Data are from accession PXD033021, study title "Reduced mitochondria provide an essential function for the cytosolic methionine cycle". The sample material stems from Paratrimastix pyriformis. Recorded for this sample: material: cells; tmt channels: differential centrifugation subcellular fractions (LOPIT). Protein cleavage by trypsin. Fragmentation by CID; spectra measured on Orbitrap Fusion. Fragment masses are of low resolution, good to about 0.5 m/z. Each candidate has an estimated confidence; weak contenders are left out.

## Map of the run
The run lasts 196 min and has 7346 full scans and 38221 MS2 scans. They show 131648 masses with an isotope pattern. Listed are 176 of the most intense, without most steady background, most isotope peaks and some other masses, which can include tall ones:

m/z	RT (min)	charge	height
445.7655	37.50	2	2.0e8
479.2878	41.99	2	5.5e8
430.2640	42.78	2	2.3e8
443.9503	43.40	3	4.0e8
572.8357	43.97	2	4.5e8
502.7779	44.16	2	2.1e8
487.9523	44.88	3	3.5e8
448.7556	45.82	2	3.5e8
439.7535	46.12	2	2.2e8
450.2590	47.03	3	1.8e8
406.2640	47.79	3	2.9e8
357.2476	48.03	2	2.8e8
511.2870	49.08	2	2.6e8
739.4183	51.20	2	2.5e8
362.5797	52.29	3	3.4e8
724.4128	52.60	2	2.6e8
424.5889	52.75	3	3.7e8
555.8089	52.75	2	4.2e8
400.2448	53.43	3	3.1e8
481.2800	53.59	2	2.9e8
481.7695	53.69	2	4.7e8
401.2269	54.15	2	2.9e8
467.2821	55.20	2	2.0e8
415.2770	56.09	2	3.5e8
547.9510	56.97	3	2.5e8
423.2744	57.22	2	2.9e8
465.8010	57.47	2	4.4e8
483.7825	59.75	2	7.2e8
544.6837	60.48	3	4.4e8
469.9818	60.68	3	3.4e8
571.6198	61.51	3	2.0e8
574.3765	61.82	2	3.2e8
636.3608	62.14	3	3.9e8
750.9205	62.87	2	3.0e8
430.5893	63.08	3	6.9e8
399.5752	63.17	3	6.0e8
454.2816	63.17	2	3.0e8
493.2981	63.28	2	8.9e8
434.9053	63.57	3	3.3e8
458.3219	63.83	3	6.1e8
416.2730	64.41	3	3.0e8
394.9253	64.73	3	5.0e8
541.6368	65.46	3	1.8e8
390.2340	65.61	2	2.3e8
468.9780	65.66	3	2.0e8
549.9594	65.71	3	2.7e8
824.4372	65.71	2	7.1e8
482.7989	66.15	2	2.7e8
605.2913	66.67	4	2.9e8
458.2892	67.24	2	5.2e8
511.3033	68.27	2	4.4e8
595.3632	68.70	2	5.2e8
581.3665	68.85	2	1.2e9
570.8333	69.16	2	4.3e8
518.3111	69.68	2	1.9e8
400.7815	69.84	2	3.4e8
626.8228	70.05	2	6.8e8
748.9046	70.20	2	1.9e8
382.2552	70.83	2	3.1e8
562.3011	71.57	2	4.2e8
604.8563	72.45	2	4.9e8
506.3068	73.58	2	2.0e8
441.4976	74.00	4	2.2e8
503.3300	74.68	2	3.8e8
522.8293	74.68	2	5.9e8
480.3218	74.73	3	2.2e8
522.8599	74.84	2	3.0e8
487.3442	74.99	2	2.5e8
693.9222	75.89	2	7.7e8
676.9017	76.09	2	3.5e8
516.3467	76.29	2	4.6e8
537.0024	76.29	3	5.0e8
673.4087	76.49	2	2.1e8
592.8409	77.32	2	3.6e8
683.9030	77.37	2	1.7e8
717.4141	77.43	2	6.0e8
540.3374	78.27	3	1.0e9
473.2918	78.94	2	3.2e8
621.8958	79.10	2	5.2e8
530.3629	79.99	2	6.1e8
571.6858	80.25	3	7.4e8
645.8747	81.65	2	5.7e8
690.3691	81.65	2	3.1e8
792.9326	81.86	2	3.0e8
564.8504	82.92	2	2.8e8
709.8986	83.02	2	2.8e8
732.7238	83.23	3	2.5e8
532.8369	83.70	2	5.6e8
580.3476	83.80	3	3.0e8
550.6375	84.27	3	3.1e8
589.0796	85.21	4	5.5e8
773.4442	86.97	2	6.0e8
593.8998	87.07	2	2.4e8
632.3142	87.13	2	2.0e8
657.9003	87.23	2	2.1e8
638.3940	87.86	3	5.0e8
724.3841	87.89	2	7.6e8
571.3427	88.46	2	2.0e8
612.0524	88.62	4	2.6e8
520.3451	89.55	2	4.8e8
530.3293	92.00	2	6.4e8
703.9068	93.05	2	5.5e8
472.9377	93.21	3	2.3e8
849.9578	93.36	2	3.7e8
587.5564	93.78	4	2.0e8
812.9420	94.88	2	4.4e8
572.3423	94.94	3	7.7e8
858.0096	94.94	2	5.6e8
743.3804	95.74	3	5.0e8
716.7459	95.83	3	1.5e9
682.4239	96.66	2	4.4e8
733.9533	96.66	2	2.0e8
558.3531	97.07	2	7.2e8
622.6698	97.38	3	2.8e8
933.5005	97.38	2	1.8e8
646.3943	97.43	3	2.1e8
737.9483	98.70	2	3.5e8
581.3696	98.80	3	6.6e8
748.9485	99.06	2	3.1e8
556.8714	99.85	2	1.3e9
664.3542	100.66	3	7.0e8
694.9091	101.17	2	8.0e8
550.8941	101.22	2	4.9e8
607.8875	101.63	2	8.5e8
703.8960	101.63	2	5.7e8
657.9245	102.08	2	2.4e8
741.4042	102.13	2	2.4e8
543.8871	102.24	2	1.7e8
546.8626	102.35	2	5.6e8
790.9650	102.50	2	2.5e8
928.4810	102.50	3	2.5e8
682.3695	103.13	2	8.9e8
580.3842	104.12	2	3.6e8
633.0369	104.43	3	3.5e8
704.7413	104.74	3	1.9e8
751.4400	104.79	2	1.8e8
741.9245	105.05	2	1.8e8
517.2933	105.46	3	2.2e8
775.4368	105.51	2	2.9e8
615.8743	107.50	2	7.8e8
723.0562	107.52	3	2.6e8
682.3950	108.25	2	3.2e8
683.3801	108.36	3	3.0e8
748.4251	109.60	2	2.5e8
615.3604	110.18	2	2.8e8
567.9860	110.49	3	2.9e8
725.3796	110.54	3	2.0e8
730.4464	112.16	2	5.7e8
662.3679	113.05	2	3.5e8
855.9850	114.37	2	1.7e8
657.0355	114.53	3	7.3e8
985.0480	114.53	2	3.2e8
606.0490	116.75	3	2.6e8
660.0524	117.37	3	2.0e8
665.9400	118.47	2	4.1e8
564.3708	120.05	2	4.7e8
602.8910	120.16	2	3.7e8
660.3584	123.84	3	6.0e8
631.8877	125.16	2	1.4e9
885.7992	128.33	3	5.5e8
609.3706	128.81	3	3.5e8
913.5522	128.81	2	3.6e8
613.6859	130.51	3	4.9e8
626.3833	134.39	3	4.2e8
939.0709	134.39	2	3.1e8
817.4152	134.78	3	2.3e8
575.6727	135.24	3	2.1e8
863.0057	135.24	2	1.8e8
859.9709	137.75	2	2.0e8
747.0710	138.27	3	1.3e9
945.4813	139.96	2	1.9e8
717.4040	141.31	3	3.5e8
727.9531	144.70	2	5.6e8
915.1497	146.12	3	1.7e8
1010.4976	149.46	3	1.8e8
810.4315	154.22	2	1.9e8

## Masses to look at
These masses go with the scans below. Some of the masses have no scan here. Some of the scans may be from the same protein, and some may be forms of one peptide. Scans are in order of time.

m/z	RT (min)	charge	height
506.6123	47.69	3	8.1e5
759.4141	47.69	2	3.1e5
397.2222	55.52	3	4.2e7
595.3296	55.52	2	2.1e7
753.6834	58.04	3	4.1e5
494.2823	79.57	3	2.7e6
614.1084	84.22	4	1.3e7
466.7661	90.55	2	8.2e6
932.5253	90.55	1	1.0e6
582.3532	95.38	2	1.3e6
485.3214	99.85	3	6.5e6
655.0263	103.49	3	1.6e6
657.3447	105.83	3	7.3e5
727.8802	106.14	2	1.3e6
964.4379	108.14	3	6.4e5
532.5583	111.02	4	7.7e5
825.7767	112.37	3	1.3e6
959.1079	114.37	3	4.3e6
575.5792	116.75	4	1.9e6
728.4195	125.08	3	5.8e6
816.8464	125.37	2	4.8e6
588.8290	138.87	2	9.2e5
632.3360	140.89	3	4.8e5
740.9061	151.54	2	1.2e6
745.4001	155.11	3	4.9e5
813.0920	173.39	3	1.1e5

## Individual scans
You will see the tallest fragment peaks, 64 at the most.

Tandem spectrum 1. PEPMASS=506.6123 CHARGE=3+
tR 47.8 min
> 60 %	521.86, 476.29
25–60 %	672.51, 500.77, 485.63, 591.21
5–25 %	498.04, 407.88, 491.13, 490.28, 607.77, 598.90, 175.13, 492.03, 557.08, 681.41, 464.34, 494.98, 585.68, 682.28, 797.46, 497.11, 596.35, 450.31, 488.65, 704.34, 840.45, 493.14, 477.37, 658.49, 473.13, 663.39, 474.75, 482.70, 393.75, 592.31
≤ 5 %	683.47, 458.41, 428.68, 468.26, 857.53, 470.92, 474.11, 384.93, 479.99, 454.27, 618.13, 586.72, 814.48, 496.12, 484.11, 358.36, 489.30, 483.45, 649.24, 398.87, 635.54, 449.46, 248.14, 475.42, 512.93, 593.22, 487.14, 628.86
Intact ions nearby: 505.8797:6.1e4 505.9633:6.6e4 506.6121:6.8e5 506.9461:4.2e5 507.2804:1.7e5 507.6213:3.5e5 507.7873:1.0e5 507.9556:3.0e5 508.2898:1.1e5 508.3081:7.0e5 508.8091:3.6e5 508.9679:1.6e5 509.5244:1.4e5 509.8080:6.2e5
What each peak is:
- y1, 175.13
- a1, 358.36
- b6 2+, 407.88
- b7 2+, 464.34
- y4, 476.29
- y4 13C, 477.37
- parent-H2O 3+, 500.77
- b8 2+, 521.86
- y5, 591.21
- y5 13C, 592.31
- b4-NH3, 596.35
- b10-H2O 2+, 598.90
- b10 2+, 607.77
- b11 2+, 672.51
- y6, 704.34
- b6, 814.48
ID: (tmt)-RGGLSNLDATER
Estimated confidence: 99%
Source protein: tRNA(His) guanylyltransferase (PAPYR_9458, A0ABQ8UFG1)

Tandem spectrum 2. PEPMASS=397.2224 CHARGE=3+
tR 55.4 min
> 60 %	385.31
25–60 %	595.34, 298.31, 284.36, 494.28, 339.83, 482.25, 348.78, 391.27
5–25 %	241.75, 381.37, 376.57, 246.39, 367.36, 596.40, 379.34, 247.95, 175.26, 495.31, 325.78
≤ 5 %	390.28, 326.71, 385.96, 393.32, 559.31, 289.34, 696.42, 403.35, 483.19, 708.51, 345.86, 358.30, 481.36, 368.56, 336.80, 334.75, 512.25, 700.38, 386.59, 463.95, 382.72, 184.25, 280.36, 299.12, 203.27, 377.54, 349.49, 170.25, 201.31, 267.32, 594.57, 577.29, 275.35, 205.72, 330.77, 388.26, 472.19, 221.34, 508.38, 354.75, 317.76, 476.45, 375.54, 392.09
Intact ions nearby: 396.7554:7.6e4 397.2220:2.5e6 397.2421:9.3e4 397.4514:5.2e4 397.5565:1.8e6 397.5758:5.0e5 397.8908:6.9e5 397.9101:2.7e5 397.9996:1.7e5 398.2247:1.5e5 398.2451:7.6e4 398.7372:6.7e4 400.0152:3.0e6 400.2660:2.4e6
What each peak is:
- y1, 175.26
- b2 2+, 241.75
- y2, 246.39
- y5 2+ or b3 2+, 298.31
- b4-H2O 2+, 339.83
- b4 2+, 348.78
- b1, 367.36
- b1 13C, 368.56
- parent-H2O 3+, 391.27
- y3, 393.32
- b2, 482.25
- b2 13C, 483.19
- y4, 494.28
- y4 13C, 495.31
- y5 or b3, 595.34
- b4, 696.42
- y6, 708.51
ID: (tmt)-HDLTTFAR
Estimated confidence: 99%
Source protein: Uncharacterized protein (PAPYR_6440, A0ABQ8UF94)

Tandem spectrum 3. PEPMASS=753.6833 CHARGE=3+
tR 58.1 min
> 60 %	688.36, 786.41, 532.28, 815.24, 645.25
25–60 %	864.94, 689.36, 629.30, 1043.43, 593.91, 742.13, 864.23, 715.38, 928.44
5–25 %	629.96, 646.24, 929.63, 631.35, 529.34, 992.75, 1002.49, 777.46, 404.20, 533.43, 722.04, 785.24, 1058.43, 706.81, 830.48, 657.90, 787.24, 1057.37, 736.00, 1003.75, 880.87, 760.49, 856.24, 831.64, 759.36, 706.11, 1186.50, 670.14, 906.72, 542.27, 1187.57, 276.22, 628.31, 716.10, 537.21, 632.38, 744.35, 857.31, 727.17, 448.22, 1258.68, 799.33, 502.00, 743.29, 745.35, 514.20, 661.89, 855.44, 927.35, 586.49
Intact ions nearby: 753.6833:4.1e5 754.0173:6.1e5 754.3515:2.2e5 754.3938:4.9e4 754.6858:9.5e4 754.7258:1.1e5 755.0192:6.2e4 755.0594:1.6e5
What each peak is:
- y2, 276.22
- y3, 404.20
- y10 2+, 502.00
- y4, 532.28
- y4 13C, 533.43
- y11 2+, 537.21
- b9 2+, 593.91
- b4-NH3, 628.31
- b10 2+, 629.30
- y5, 631.35
- y5 13C, 632.38
- b4, 645.25
- b4 13C, 646.24
- y6, 688.36
- y6 13C, 689.36
- b12 2+, 715.38
- y14-H2O 2+, 722.04
- y7, 759.36
- b14-H2O 2+, 777.46
- b14 2+, 786.41
- b6, 799.33
- b15 2+, 815.24
- y8, 830.48
- b16-H2O 2+, 855.44
- b16 2+, 864.23
- y17 2+, 864.94
- b7 or b17 2+, 928.44
- b18 2+, 992.75
- y10, 1002.49
- b19 2+, 1043.43
- b8, 1057.37
- b9, 1186.50
- b9 13C, 1187.57
ID: (tmt)-GDENPGEEEAGDAAGVQQTR
Estimated confidence: 99%
Source protein: Tim44-like domain-containing protein (PAPYR_7077, A0ABQ8UE10)

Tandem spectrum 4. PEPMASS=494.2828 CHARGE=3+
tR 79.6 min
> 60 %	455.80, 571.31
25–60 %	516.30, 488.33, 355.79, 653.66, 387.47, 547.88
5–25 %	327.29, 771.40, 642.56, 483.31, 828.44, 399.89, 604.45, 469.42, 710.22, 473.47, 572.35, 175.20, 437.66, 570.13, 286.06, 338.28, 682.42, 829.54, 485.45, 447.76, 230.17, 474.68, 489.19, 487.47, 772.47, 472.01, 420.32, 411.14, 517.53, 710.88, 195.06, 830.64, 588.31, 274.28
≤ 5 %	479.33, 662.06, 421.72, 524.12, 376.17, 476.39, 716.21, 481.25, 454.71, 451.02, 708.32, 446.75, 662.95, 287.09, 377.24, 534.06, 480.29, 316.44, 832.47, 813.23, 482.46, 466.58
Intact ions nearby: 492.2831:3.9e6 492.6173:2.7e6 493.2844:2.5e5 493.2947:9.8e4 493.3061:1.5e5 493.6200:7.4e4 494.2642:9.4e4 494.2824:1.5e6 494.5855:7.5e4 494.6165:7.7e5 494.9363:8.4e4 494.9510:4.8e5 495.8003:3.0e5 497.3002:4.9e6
What each peak is:
- y1, 175.20
- y2, 274.28
- y5 2+, 327.29
- y6 2+, 355.79
- y3, 387.47
- y7 2+, 420.32
- y8 2+, 455.80
- b7 2+, 483.31
- parent-H2O 3+, 488.33
- y4, 516.30
- b8 2+, 547.88
- y10 2+, 570.13
- b3, 571.31
- b3 13C, 572.35
- b9 2+, 604.45
- b4, 642.56
- b10 2+, 653.66
- y6, 710.22
- b5, 771.40
- b5 13C, 772.47
- b6, 828.44
- b6 13C, 829.54
ID: (tmt)-LLDAEGHELVR
Estimated confidence: 99%
Source protein: Stress protein (PAPYR_864, A0ABQ8UZP3)

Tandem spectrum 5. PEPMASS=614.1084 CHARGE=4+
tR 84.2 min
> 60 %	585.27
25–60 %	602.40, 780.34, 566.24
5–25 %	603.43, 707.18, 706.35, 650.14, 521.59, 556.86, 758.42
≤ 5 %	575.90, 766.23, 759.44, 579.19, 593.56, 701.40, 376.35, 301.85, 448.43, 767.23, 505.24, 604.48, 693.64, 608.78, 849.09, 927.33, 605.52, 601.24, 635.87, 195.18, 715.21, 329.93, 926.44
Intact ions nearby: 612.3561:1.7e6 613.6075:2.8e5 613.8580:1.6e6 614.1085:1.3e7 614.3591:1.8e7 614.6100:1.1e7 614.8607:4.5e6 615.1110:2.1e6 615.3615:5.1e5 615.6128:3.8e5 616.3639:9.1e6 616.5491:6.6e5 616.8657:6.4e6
What each peak is:
- y3 2+, 301.85
- y1, 376.35
- y6 2+, 448.43
- y2, 505.24
- b6 2+ or y7 2+, 521.59
- b12 3+, 566.24
- b13 3+ or y3-NH3, 585.27
- y3, 602.40
- y3 13C, 603.43
- b9 2+, 650.14
- y4, 701.40
- b10 2+, 706.35
- y11 2+, 707.18
- y5, 758.42
- y5 13C, 759.44
- b11 2+, 780.34
ID: (tmt)-AK(tmt)PNGDGSILFHGVPEK(tmt)
Estimated confidence: 99%
Source protein: Uncharacterized protein (PAPYR_6440, A0ABQ8UF94)

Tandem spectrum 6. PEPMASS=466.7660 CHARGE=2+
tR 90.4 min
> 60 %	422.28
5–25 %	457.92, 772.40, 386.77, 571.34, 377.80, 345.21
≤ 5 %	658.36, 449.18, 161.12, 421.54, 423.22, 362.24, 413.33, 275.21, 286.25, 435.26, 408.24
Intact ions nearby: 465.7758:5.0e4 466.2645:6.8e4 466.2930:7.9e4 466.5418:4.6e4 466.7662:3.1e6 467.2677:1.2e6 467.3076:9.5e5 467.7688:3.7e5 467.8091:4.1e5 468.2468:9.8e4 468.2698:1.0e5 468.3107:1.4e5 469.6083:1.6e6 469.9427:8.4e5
What each peak is:
- y2, 161.12
- y3, 275.21
- b1, 345.21
- parent-H2O 2+, 457.92
- b3, 571.34
- b4, 658.36
- b5, 772.40
ID: (tmt)-DILSNAA
Estimated confidence: 99%
Source protein: Uncharacterized protein (PAPYR_6440, A0ABQ8UF94)

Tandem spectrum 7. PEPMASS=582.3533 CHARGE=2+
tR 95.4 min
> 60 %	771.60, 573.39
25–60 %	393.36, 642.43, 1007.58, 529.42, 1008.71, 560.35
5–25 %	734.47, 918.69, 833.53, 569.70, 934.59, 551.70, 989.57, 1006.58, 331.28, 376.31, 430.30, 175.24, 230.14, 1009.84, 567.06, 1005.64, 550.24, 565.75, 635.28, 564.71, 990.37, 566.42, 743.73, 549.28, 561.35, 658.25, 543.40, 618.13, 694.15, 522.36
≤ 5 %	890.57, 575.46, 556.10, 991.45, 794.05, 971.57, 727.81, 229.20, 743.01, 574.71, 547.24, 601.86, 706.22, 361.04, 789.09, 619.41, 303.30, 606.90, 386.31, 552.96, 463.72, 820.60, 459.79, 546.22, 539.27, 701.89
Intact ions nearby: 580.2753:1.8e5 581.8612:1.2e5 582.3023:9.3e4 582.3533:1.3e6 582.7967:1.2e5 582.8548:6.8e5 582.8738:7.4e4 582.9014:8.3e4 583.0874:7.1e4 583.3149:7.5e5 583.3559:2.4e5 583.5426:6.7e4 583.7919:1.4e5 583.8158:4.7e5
What each peak is:
- y1, 175.24
- y2-NH3, 229.20
- a1, 303.30
- b1, 331.28
- y3-NH3, 376.31
- y3, 393.36
- b2, 430.30
- y4, 522.36
- b3, 529.42
- parent-H2O 2+, 573.39
- y5, 635.28
- b4, 642.43
- y6, 734.47
- b5, 771.60
- y7, 833.53
- a6, 890.57
- b6, 918.69
- b7-H2O, 971.57
- b7, 989.57
ID: (tmt)-TVVIEFAR
Estimated confidence: 99%
Source protein: Uncharacterized protein (PAPYR_6440, A0ABQ8UF94)

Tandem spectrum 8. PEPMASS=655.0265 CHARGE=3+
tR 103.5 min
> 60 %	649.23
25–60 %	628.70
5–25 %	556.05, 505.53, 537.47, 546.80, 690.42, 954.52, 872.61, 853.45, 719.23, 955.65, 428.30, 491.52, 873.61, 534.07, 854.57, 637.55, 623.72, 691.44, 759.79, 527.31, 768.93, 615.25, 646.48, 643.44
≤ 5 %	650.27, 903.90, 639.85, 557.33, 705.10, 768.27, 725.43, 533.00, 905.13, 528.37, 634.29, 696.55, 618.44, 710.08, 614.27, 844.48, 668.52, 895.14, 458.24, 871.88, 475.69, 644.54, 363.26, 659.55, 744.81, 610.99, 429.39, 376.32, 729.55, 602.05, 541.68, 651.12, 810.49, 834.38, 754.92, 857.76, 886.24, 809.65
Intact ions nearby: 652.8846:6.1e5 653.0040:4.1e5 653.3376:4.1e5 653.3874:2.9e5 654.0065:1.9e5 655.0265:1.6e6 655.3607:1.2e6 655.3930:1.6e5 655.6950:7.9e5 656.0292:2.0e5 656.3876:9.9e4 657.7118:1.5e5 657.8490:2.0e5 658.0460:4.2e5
What each peak is:
- y4, 428.30
- y4 13C, 429.39
- b7 2+, 505.53
- y5, 527.31
- y5 13C, 528.37
- y9-H2O 2+, 537.47
- b8 2+, 556.05
- b3, 557.33
- b9 2+, 637.55
- parent-H2O 3+, 649.23
- y6, 690.42
- y6 13C, 691.44
- b10 2+, 719.23
- b5, 725.43
- y7, 853.45
- b6, 872.61
- b6 13C, 873.61
- y8, 954.52
- y8 13C, 955.65
ID: (tmt)-VEVAPFHTYYVPVGR
Estimated confidence: 99%
Source protein: Uncharacterized protein (PAPYR_6440, A0ABQ8UF94)

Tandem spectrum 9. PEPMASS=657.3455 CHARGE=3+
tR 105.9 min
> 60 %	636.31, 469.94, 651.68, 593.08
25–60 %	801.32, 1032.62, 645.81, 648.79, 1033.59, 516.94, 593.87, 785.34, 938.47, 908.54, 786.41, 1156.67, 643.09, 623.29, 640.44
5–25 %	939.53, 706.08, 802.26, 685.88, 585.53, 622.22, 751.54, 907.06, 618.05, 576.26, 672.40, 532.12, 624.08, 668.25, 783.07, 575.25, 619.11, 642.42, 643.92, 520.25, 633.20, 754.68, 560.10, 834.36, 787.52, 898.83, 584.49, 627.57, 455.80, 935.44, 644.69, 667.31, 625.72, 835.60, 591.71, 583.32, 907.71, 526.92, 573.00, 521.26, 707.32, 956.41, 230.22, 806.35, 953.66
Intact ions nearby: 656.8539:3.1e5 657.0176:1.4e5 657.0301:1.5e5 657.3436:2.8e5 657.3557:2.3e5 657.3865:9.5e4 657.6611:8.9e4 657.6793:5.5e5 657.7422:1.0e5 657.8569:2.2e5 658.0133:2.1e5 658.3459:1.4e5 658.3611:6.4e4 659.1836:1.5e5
What each peak is:
- b6 2+, 469.94
- y8 2+, 516.94
- y4, 520.25
- y9 2+, 585.53
- parent-H2O 3+, 651.68
- b4, 672.40
- b5, 801.32
- b5 13C, 802.26
- y6, 834.36
- y7, 935.44
- b6, 938.47
- y8, 1032.62
- y8 13C, 1033.59
ID: (tmt)-MTPLEHPTQWLMTR
Estimated confidence: 99%
Source protein: Uncharacterized protein (PAPYR_6440, A0ABQ8UF94)

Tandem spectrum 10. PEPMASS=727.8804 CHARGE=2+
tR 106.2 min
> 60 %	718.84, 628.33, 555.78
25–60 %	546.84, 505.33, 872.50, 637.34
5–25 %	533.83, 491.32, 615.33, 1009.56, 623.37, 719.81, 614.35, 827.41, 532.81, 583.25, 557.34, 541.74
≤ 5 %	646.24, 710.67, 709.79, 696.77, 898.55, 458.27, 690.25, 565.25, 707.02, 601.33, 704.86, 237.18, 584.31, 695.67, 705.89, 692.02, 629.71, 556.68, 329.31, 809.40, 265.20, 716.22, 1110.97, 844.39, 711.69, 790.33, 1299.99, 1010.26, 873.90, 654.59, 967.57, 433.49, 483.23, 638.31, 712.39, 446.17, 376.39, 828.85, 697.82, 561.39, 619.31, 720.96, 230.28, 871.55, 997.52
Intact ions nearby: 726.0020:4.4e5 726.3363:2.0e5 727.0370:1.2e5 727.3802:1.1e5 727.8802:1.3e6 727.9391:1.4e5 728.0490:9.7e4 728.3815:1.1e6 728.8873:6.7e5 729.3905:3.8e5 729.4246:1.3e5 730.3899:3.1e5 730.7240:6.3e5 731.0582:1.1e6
Relative to scan 8, this peptide measures about 508.31 Da lighter. The peaks in common include scan 8's b3, b6, b7 2+, b8 2+ and b9 2+. Moved by the same mass: that scan's y8 to 446.17 (y3 here).
What each peak is:
- y3, 446.17
- b2, 458.27
- b7 2+, 505.33
- b8-H2O 2+, 546.84
- b8 2+, 555.78
- b3, 557.34
- y4-H2O, 565.25
- y4, 583.25
- y4 13C, 584.31
- b4, 628.33
- b9 2+, 637.34
- parent-H2O 2+, 718.84
- y6, 827.41
- b6, 872.50
- y7, 898.55
- b7, 1009.56
ID: (tmt)-VEVAPFHTYY
Estimated confidence: 99%
Source protein: Uncharacterized protein (PAPYR_6440, A0ABQ8UF94)

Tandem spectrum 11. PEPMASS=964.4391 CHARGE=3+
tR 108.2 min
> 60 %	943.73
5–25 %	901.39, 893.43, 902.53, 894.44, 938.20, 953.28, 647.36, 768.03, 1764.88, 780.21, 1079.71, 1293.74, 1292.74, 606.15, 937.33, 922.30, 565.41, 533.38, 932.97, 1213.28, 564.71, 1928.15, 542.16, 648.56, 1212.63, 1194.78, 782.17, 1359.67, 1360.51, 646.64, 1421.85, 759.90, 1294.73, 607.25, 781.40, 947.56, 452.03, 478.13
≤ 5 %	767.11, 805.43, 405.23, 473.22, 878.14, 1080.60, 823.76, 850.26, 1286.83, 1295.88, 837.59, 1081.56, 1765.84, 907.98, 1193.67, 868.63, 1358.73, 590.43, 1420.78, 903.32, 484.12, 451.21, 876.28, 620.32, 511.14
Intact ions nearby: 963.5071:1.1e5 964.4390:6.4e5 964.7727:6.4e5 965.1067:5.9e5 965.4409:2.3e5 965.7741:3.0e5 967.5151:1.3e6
What each peak is:
- y3-H2O, 451.21
- b2, 473.22
- y8 2+, 564.71
- y4, 606.15
- b3, 620.32
- b4, 780.21
- b4 13C, 781.40
- b5, 893.43
- b5 13C, 894.44
- b7, 1079.71
- b7 13C, 1080.60
- b8, 1193.67
- b9, 1292.74
- y10, 1358.73
- b10, 1420.78
ID: (tmt)-ENFC(cam)IGENVQLDDYPYVHM(ox)M(ox)R
Estimated confidence: 99%
Source protein: Uncharacterized protein (PAPYR_6440, A0ABQ8UF94)

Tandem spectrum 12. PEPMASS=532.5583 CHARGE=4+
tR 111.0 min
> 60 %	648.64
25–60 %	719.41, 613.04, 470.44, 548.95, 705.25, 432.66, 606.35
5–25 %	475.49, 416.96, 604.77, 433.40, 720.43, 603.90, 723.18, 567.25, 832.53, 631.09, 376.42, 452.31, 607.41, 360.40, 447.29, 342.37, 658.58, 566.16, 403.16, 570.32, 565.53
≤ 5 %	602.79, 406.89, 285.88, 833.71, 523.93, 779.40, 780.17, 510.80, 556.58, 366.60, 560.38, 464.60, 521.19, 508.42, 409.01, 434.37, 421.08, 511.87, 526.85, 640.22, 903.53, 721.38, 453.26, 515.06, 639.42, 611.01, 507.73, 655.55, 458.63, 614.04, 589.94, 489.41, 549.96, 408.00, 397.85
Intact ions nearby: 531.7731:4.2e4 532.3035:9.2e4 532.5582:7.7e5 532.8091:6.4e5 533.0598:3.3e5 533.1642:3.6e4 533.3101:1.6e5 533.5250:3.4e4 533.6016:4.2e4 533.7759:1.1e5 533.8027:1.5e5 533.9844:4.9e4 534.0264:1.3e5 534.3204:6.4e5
What each peak is:
- y1, 376.42
- b6 2+, 416.96
- y9 3+, 432.66
- y2, 433.40
- y2 13C, 434.37
- y10 3+, 470.44
- y6 2+, 475.49
- y7 2+, 548.95
- y3, 570.32
- y8-H2O 2+ or y14-H2O 3+, 603.90
- b4, 606.35
- b4 13C, 607.41
- y8 2+, 613.04
- y9 2+, 648.64
- y10 2+, 705.25
- b5, 719.41
- b5 13C, 720.43
- b11 2+, 723.18
- b6, 832.53
- b6 13C, 833.71
- b7, 903.53
ID: (tmt)-AFTGLLAQFHELHGK(tmt)
Estimated confidence: 99%
Source protein: Uncharacterized protein (PAPYR_6440, A0ABQ8UF94)

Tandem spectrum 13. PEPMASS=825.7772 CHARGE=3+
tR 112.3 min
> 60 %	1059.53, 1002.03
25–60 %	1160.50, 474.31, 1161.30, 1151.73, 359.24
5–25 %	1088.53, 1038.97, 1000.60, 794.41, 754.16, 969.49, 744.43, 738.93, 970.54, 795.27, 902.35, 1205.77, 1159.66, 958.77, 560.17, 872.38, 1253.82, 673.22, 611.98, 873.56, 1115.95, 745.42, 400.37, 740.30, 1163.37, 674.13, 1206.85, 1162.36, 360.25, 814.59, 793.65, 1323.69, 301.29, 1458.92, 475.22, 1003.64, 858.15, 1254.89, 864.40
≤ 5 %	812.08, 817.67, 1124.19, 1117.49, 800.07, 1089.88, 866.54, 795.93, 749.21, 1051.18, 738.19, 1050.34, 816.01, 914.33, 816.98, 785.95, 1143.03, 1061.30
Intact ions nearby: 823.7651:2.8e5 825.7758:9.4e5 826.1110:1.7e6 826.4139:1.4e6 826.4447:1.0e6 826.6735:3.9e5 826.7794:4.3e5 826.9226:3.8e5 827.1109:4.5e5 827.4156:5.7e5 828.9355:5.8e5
What each peak is:
- b1, 301.29
- y3, 359.24
- y3 13C, 360.25
- b2, 400.37
- y4, 474.31
- y4 13C, 475.22
- b3, 560.17
- y10 2+, 611.98
- b4, 673.22
- b5, 744.43
- b5 13C, 745.42
- b12 2+, 754.16
- y15 2+, 866.54
- y7 or b6, 872.38
- y16 2+, 902.35
- y17 2+, 958.77
- y8, 969.49
- y8 13C, 970.54
- b7, 1000.60
- y18 2+, 1038.97
- b17 2+, 1059.53
- y19 2+, 1088.53
- b10, 1253.82
- b10 13C, 1254.89
ID: (tmt)-AVC(cam)LAQQPGVPRPPWDDIAR
Estimated confidence: 99%
Source protein: Non-specific serine/threonine protein kinase (PAPYR_6851, A0ABQ8UK00)

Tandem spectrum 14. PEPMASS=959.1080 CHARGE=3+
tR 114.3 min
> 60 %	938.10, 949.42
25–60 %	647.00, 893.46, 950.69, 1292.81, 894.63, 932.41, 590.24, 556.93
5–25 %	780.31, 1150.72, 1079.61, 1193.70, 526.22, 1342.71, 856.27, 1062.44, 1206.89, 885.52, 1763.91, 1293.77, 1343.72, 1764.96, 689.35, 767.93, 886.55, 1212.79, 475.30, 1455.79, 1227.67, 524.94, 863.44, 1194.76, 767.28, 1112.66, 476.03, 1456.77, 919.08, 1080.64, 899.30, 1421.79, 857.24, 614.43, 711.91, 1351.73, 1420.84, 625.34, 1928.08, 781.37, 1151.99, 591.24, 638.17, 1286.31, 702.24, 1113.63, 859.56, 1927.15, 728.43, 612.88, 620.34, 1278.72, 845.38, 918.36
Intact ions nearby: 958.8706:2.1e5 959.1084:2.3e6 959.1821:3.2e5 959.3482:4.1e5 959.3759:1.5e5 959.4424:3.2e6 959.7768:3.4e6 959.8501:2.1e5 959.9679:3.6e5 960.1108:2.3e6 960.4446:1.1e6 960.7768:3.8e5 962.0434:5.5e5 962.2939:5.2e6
Relative to scan 11, the neutral mass is about 15.99 Da lighter. Recurring here: that scan's b3, b4, b5, b7, b8, b9 and b10. Shifted by that mass, divided by the ion's charge: that scan's y4 to 590.24, y8 2+ to 556.93, y10 to 1342.71.
What each peak is:
- y7 2+, 475.30
- y8 2+, 556.93
- y4, 590.24
- y4 13C, 591.24
- y9 2+, 614.43
- b3, 620.34
- b9 2+, 647.00
- y5, 689.35
- y11 2+, 728.43
- b11 2+, 767.28
- b4, 780.31
- b4 13C, 781.37
- b5, 893.46
- b5 13C, 894.63
- y14 2+, 899.30
- y7-NH3 or b6-H2O, 932.41
- y7, 949.42
- b6, 950.69
- b7-NH3, 1062.44
- b7, 1079.61
- b7 13C, 1080.64
- y8, 1112.66
- y8 13C, 1113.63
- b8, 1193.70
- b8 13C, 1194.76
- y9, 1227.67
- b9, 1292.81
- b9 13C, 1293.77
- y10, 1342.71
- y10 13C, 1343.72
- b10, 1420.84
- b10 13C, 1421.79
- y11, 1455.79
- y11 13C, 1456.77
- b13, 1763.91
- b13 13C, 1764.96
- b14, 1927.15
- b14 13C, 1928.08
ID: (tmt)-ENFC(cam)IGENVQLDDYPYVHM(ox)MR
Estimated confidence: 50%
Alternatives: (tmt)-ENFC(cam)IGENVQLDDYPYVHMM(ox)R (prob. 45%)
Same sequence; the site is what is uncertain.
Source protein: Uncharacterized protein (PAPYR_6440, A0ABQ8UF94)

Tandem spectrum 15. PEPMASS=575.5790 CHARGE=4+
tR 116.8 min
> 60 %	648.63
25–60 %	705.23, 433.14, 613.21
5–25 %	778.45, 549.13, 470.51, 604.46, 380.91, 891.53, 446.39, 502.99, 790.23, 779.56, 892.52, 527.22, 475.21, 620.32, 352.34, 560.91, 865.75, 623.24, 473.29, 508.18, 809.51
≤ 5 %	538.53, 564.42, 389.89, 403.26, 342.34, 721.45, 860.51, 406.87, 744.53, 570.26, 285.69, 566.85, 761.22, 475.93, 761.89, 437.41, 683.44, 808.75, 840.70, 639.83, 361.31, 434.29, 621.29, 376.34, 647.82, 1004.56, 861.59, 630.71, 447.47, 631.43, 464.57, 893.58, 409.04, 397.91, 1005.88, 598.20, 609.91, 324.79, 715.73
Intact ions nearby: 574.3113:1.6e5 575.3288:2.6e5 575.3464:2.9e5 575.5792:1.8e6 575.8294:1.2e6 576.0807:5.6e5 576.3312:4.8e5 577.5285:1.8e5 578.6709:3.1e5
Relative to scan 12, the neutral mass is about 172.08 Da heavier. Recurring here: that scan's y3, y6 2+, y7 2+, y8 2+, y9 2+, y10 2+ and y10 3+. Moved by the same mass, divided by the ion's charge: that scan's b4 to 778.45 (b6 here), b5 to 891.53 (b7 here), b6 to 1004.56 (b8 here), b6 2+ to 502.99 (b8 2+ here).
What each peak is:
- y3 2+, 285.69
- y4 2+, 342.34
- y5 2+, 406.87
- b7 2+, 446.39
- y10 3+, 470.51
- b3, 473.29
- y6 2+, 475.21
- b8 2+, 502.99
- y12 3+, 527.22
- y7 2+, 549.13
- y3, 570.26
- y8 2+, 613.21
- b4, 620.32
- b4 13C, 621.29
- y9 2+, 648.63
- y4, 683.44
- y10 2+, 705.23
- b5, 721.45
- b12 2+, 744.53
- b6, 778.45
- b6 13C, 779.56
- y12 2+, 790.23
- y13 2+, 840.70
- b7, 891.53
- b7 13C, 892.52
- b8, 1004.56
ID: (tmt)-TAAFTGLLAQFHELHGK(tmt)
Estimated confidence: 99%
Source protein: Uncharacterized protein (PAPYR_6440, A0ABQ8UF94)

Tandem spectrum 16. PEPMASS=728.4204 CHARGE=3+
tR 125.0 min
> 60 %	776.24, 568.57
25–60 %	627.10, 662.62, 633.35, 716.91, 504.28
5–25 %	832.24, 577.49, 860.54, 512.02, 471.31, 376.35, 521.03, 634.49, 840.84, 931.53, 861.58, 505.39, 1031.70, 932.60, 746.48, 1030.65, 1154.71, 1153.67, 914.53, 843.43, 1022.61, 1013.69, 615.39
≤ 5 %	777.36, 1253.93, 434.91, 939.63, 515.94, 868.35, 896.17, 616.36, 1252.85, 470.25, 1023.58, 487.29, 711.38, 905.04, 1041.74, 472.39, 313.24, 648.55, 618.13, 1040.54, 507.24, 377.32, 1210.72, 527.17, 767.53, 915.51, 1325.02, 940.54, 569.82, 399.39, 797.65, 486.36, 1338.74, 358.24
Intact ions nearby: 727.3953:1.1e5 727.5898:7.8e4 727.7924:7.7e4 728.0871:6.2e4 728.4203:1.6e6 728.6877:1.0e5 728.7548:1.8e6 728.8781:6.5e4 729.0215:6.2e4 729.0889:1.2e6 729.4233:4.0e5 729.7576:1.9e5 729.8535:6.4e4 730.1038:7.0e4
What each peak is:
- y1, 376.35
- y1 13C, 377.32
- b8 2+, 470.25
- b2, 471.31
- b2 13C, 472.39
- y2-H2O, 486.36
- y2-NH3, 487.29
- y2, 504.28
- y2 13C, 505.39
- b9-H2O 2+, 512.02
- y7 2+, 515.94
- b9 2+, 521.03
- b10-H2O 2+ or b3, 568.57
- b10 2+, 577.49
- y3-H2O, 615.39
- b11 2+, 627.10
- y3, 633.35
- y3 13C, 634.49
- b12 2+, 662.62
- y4, 746.48
- b14 2+, 776.24
- b15 2+, 840.84
- y5, 860.54
- y5 13C, 861.58
- b7, 868.35
- y6-NH3, 914.53
- y6-NH3 13C, 915.51
- y6, 931.53
- y6 13C, 932.60
- b8, 939.63
- b8 13C, 940.54
- y7-NH3, 1013.69
- b9-H2O, 1022.61
- y7, 1030.65
- b9, 1040.54
- b10, 1153.67
- b11, 1252.85
ID: (tmt)-QIPGDGAATIVANLEQK(tmt)
Estimated confidence: 99%
Source protein: Non-specific serine/threonine protein kinase (PAPYR_6851, A0ABQ8UK00)

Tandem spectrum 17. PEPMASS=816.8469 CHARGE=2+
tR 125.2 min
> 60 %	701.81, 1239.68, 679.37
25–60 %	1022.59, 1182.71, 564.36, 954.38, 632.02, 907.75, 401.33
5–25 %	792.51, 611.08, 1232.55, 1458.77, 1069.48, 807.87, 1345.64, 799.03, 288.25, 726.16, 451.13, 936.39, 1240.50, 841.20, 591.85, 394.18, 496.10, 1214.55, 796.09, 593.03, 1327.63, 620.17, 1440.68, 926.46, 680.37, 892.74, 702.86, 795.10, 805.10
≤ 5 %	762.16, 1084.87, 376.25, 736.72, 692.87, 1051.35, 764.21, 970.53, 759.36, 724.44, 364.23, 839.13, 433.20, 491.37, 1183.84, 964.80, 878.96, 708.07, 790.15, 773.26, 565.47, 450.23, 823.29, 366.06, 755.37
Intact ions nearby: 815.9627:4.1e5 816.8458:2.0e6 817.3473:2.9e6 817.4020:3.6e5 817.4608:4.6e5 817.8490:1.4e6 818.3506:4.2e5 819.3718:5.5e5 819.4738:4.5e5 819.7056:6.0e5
What each peak is:
- y2, 288.25
- a3, 366.06
- b3-H2O, 376.25
- b3, 394.18
- y3, 401.33
- b4-H2O, 433.20
- b4, 451.13
- y4, 564.36
- y4 13C, 565.47
- y9 2+, 591.85
- b5, 611.08
- y5, 679.37
- y5 13C, 680.37
- y11 2+, 701.81
- b6, 726.16
- y12 2+, 759.36
- y6, 792.51
- parent-H2O 2+, 807.87
- b7-H2O, 823.29
- b7, 841.20
- y7, 907.75
- a8, 926.46
- b8-H2O, 936.39
- b8, 954.38
- y8, 1022.59
- b9-H2O, 1051.35
- b9, 1069.48
- y9, 1182.71
- y9 13C, 1183.84
- b10-H2O, 1214.55
- b10, 1232.55
- y10, 1239.68
- y10 13C, 1240.50
- b11-H2O, 1327.63
- b11, 1345.64
- b12-H2O, 1440.68
- b12, 1458.77
ID: DDYGC(cam)DDIDYLLR
Estimated confidence: 99%
Source protein: Uncharacterized protein (PAPYR_6440, A0ABQ8UF94)

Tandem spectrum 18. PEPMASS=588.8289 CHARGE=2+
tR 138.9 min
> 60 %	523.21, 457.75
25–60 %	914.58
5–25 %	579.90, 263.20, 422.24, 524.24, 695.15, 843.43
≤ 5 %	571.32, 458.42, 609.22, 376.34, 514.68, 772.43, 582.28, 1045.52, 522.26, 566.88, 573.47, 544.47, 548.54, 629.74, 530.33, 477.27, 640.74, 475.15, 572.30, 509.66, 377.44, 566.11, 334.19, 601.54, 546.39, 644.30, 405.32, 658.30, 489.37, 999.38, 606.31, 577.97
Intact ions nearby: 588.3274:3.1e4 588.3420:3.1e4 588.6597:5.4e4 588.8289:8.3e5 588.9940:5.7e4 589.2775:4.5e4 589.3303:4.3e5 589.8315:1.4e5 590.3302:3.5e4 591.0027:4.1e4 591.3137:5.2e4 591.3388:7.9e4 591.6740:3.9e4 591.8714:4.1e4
What each peak is:
- y2, 263.20
- y3, 334.19
- b2, 458.42
- b3, 571.32
- b3 13C, 572.30
- parent-H2O 2+, 579.90
- b5, 772.43
- b6, 843.43
- b7, 914.58
- b8, 1045.52
ID: (tmt)-DILSNAAML
Estimated confidence: 99%
Source protein: Uncharacterized protein (PAPYR_6440, A0ABQ8UF94)

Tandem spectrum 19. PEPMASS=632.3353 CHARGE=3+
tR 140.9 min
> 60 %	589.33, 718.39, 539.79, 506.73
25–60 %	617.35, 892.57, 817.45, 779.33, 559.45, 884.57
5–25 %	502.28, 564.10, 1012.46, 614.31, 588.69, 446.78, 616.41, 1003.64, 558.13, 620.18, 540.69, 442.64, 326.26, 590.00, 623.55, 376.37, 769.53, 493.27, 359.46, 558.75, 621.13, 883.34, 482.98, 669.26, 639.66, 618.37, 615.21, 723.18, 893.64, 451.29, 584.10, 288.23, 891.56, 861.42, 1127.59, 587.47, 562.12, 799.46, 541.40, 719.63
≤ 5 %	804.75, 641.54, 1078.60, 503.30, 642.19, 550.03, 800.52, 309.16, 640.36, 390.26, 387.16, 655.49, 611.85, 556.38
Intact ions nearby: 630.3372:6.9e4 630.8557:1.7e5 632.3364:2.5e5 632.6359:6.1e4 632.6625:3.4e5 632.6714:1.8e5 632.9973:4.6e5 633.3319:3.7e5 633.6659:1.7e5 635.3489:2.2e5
What each peak is:
- b6 2+, 446.78
- y8-H2O 2+, 493.27
- y8 2+ or y4-H2O, 502.28
- b7 2+, 539.79
- y9 2+, 558.75
- b8 2+, 589.33
- b4, 616.41
- y5, 617.35
- y5 13C, 618.37
- y6, 718.39
- b5, 779.33
- y7-H2O, 799.46
- y7 or b12 2+, 817.45
- b6, 892.57
- b6 13C, 893.64
- y8, 1003.64
- b7, 1078.60
ID: (tmt)-AAMLYIWVTPEESR
Estimated confidence: 99%
Source protein: Uncharacterized protein (PAPYR_6440, A0ABQ8UF94)

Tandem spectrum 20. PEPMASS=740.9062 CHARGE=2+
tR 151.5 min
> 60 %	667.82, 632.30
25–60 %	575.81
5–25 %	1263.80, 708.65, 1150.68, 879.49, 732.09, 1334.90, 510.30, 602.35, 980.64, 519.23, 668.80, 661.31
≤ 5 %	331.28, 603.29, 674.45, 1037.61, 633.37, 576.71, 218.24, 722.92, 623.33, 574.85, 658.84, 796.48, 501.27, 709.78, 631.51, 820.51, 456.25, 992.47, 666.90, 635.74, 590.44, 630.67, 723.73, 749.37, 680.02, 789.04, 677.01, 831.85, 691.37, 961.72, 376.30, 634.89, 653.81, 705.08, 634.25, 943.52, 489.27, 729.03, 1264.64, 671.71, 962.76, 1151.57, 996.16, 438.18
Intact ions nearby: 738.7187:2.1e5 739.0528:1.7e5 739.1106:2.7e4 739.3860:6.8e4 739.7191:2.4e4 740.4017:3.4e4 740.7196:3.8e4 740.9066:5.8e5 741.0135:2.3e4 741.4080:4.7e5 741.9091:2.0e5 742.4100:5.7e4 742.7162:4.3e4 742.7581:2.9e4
What each peak is:
- y2, 218.24
- y3, 331.28
- y5, 501.27
- y6, 602.35
- y6 13C, 603.29
- b5, 661.31
- parent-H2O 2+, 732.09
- b7, 879.49
- b8, 980.64
- b9, 1037.61
- b10, 1150.68
- b10 13C, 1151.57
- b11, 1263.80
- b11 13C, 1264.64
- b12, 1334.90
ID: (tmt)-GAMTAAFTGLLAQ
Estimated confidence: 99%
Source protein: Uncharacterized protein (PAPYR_6440, A0ABQ8UF94)

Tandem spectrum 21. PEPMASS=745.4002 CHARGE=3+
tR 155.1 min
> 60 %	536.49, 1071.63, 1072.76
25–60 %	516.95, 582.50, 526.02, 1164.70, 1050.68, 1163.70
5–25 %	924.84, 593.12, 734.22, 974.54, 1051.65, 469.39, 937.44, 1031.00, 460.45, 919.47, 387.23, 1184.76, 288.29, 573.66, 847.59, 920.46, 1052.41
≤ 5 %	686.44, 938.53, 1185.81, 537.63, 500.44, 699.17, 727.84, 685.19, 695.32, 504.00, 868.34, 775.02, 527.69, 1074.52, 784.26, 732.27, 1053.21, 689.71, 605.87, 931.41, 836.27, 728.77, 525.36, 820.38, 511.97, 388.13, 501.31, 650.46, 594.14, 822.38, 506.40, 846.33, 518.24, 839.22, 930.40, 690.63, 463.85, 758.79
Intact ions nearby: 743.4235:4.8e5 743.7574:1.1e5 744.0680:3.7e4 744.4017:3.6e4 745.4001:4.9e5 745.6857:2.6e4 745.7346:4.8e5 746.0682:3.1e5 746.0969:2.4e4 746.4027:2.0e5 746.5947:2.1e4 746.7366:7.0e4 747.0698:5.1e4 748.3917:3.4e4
What each peak is:
- y2, 288.29
- y3, 387.23
- y3 13C, 388.13
- b6 2+, 469.39
- y4, 500.44
- b2, 506.40
- b7 2+, 526.02
- y8 2+, 536.49
- b8 2+, 582.50
- y9 2+, 593.12
- b11 2+, 775.02
- b6-H2O, 919.47
- b13 2+, 924.84
- b6, 937.44
- b6 13C, 938.53
- y7, 974.54
- b15 2+, 1031.00
- b7, 1050.68
- b7 13C, 1051.65
- y8, 1071.63
- b8, 1163.70
- y9, 1184.76
- y9 13C, 1185.81
ID: (tmt)-FETNDTLLPQC(cam)WIVLR
Estimated confidence: 99%
Source protein: tRNA(His) guanylyltransferase (PAPYR_9458, A0ABQ8UFG1)

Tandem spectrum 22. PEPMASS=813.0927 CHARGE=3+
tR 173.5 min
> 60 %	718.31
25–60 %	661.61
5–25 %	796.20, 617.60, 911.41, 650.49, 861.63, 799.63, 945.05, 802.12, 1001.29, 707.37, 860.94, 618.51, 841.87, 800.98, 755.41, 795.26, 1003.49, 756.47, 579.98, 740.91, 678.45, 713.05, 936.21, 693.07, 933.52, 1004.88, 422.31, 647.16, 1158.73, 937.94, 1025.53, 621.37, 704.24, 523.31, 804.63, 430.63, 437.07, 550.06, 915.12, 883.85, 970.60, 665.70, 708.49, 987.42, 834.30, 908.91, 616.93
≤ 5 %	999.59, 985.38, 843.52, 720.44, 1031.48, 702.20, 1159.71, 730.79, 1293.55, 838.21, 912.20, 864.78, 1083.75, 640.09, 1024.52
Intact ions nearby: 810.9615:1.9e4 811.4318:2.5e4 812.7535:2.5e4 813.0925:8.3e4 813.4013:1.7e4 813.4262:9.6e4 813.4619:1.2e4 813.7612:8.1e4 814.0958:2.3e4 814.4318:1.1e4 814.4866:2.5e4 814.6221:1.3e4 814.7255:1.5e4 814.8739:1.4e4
Compared with scan 19, this peptide measures about 542.27 Da heavier. The peaks in common include that scan's y6 and y8. Shifted by that mass, divided by the ion's charge: that scan's b4 to 1158.73 (b9 here), b8 2+ to 860.94 (b13 2+ here).
What each peak is:
- b9 2+, 579.98
- b10 2+, 661.61
- y6, 718.31
- b5-NH3, 755.41
- b12-H2O 2+, 802.12
- b6, 843.52
- b13 2+, 860.94
- b14 2+, 911.41
- y8-H2O, 985.38
- y8, 1003.49
- b9, 1158.73
- b9 13C, 1159.71
ID: (tmt)-DILSNAAMLYIWVTPEESR
Estimated confidence: 90%
Source protein: Uncharacterized protein (PAPYR_6440, A0ABQ8UF94)

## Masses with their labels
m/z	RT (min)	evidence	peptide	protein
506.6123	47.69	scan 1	(tmt)-RGGLSNLDATER	tRNA(His) guanylyltransferase (A0ABQ8UFG1)
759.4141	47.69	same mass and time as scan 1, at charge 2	(tmt)-RGGLSNLDATER	tRNA(His) guanylyltransferase (A0ABQ8UFG1)
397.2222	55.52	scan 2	(tmt)-HDLTTFAR	Uncharacterized protein (A0ABQ8UF94)
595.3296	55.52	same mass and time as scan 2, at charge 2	(tmt)-HDLTTFAR	Uncharacterized protein (A0ABQ8UF94)
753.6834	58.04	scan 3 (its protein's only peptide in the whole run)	(tmt)-GDENPGEEEAGDAAGVQQTR	Tim44-like domain-containing protein (A0ABQ8UE10) (rests on one peptide)
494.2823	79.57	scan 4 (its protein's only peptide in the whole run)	(tmt)-LLDAEGHELVR	Stress protein (A0ABQ8UZP3) (rests on one peptide)
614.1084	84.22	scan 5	(tmt)-AK(tmt)PNGDGSILFHGVPEK(tmt)	Uncharacterized protein (A0ABQ8UF94)
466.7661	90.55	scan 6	(tmt)-DILSNAA	Uncharacterized protein (A0ABQ8UF94)
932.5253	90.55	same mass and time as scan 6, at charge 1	(tmt)-DILSNAA	Uncharacterized protein (A0ABQ8UF94)
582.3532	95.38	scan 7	(tmt)-TVVIEFAR	Uncharacterized protein (A0ABQ8UF94)
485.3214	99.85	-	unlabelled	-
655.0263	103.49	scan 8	(tmt)-VEVAPFHTYYVPVGR	Uncharacterized protein (A0ABQ8UF94)
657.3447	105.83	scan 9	(tmt)-MTPLEHPTQWLMTR	Uncharacterized protein (A0ABQ8UF94)
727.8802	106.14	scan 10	(tmt)-VEVAPFHTYY	Uncharacterized protein (A0ABQ8UF94)
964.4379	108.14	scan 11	(tmt)-ENFC(cam)IGENVQLDDYPYVHM(ox)M(ox)R	Uncharacterized protein (A0ABQ8UF94)
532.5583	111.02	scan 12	(tmt)-AFTGLLAQFHELHGK(tmt)	Uncharacterized protein (A0ABQ8UF94)
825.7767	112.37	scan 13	(tmt)-AVC(cam)LAQQPGVPRPPWDDIAR	Non-specific serine/threonine protein kinase (A0ABQ8UK00)
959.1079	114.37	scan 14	(tmt)-ENFC(cam)IGENVQLDDYPYVHM(ox)MR (site uncertain)	Uncharacterized protein (A0ABQ8UF94)
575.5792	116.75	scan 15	(tmt)-TAAFTGLLAQFHELHGK(tmt)	Uncharacterized protein (A0ABQ8UF94)
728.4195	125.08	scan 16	(tmt)-QIPGDGAATIVANLEQK(tmt)	Non-specific serine/threonine protein kinase (A0ABQ8UK00)
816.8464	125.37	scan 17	DDYGC(cam)DDIDYLLR	Uncharacterized protein (A0ABQ8UF94)
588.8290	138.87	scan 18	(tmt)-DILSNAAML	Uncharacterized protein (A0ABQ8UF94)
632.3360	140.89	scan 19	(tmt)-AAMLYIWVTPEESR	Uncharacterized protein (A0ABQ8UF94)
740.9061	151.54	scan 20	(tmt)-GAMTAAFTGLLAQ	Uncharacterized protein (A0ABQ8UF94)
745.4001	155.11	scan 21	(tmt)-FETNDTLLPQC(cam)WIVLR	tRNA(His) guanylyltransferase (A0ABQ8UFG1)
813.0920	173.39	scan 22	(tmt)-DILSNAAMLYIWVTPEESR	Uncharacterized protein (A0ABQ8UF94)

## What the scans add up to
- Scans 1 and 21: 2 peptides of tRNA(His) guanylyltransferase (PAPYR_9458, A0ABQ8UFG1). These scans cover residues 21-36 and 176-187 of its 315 residues.
- Scans 2, 5, 6, 7, 8, 9, 10, 11, 12, 14, 15, 17, 18, 19, 20 and 22: 15 peptides of Uncharacterized protein (PAPYR_6440, A0ABQ8UF94). These scans cover residues 37-57, 105-118, 170-177, 203-221, 228-244, 248-260, 270-284, 289-296 and 312-331 of its 332 residues.
- Scans 13 and 16: 2 peptides of Non-specific serine/threonine protein kinase (PAPYR_6851, A0ABQ8UK00). These scans cover residues 432-451 and 533-549 of its 569 residues.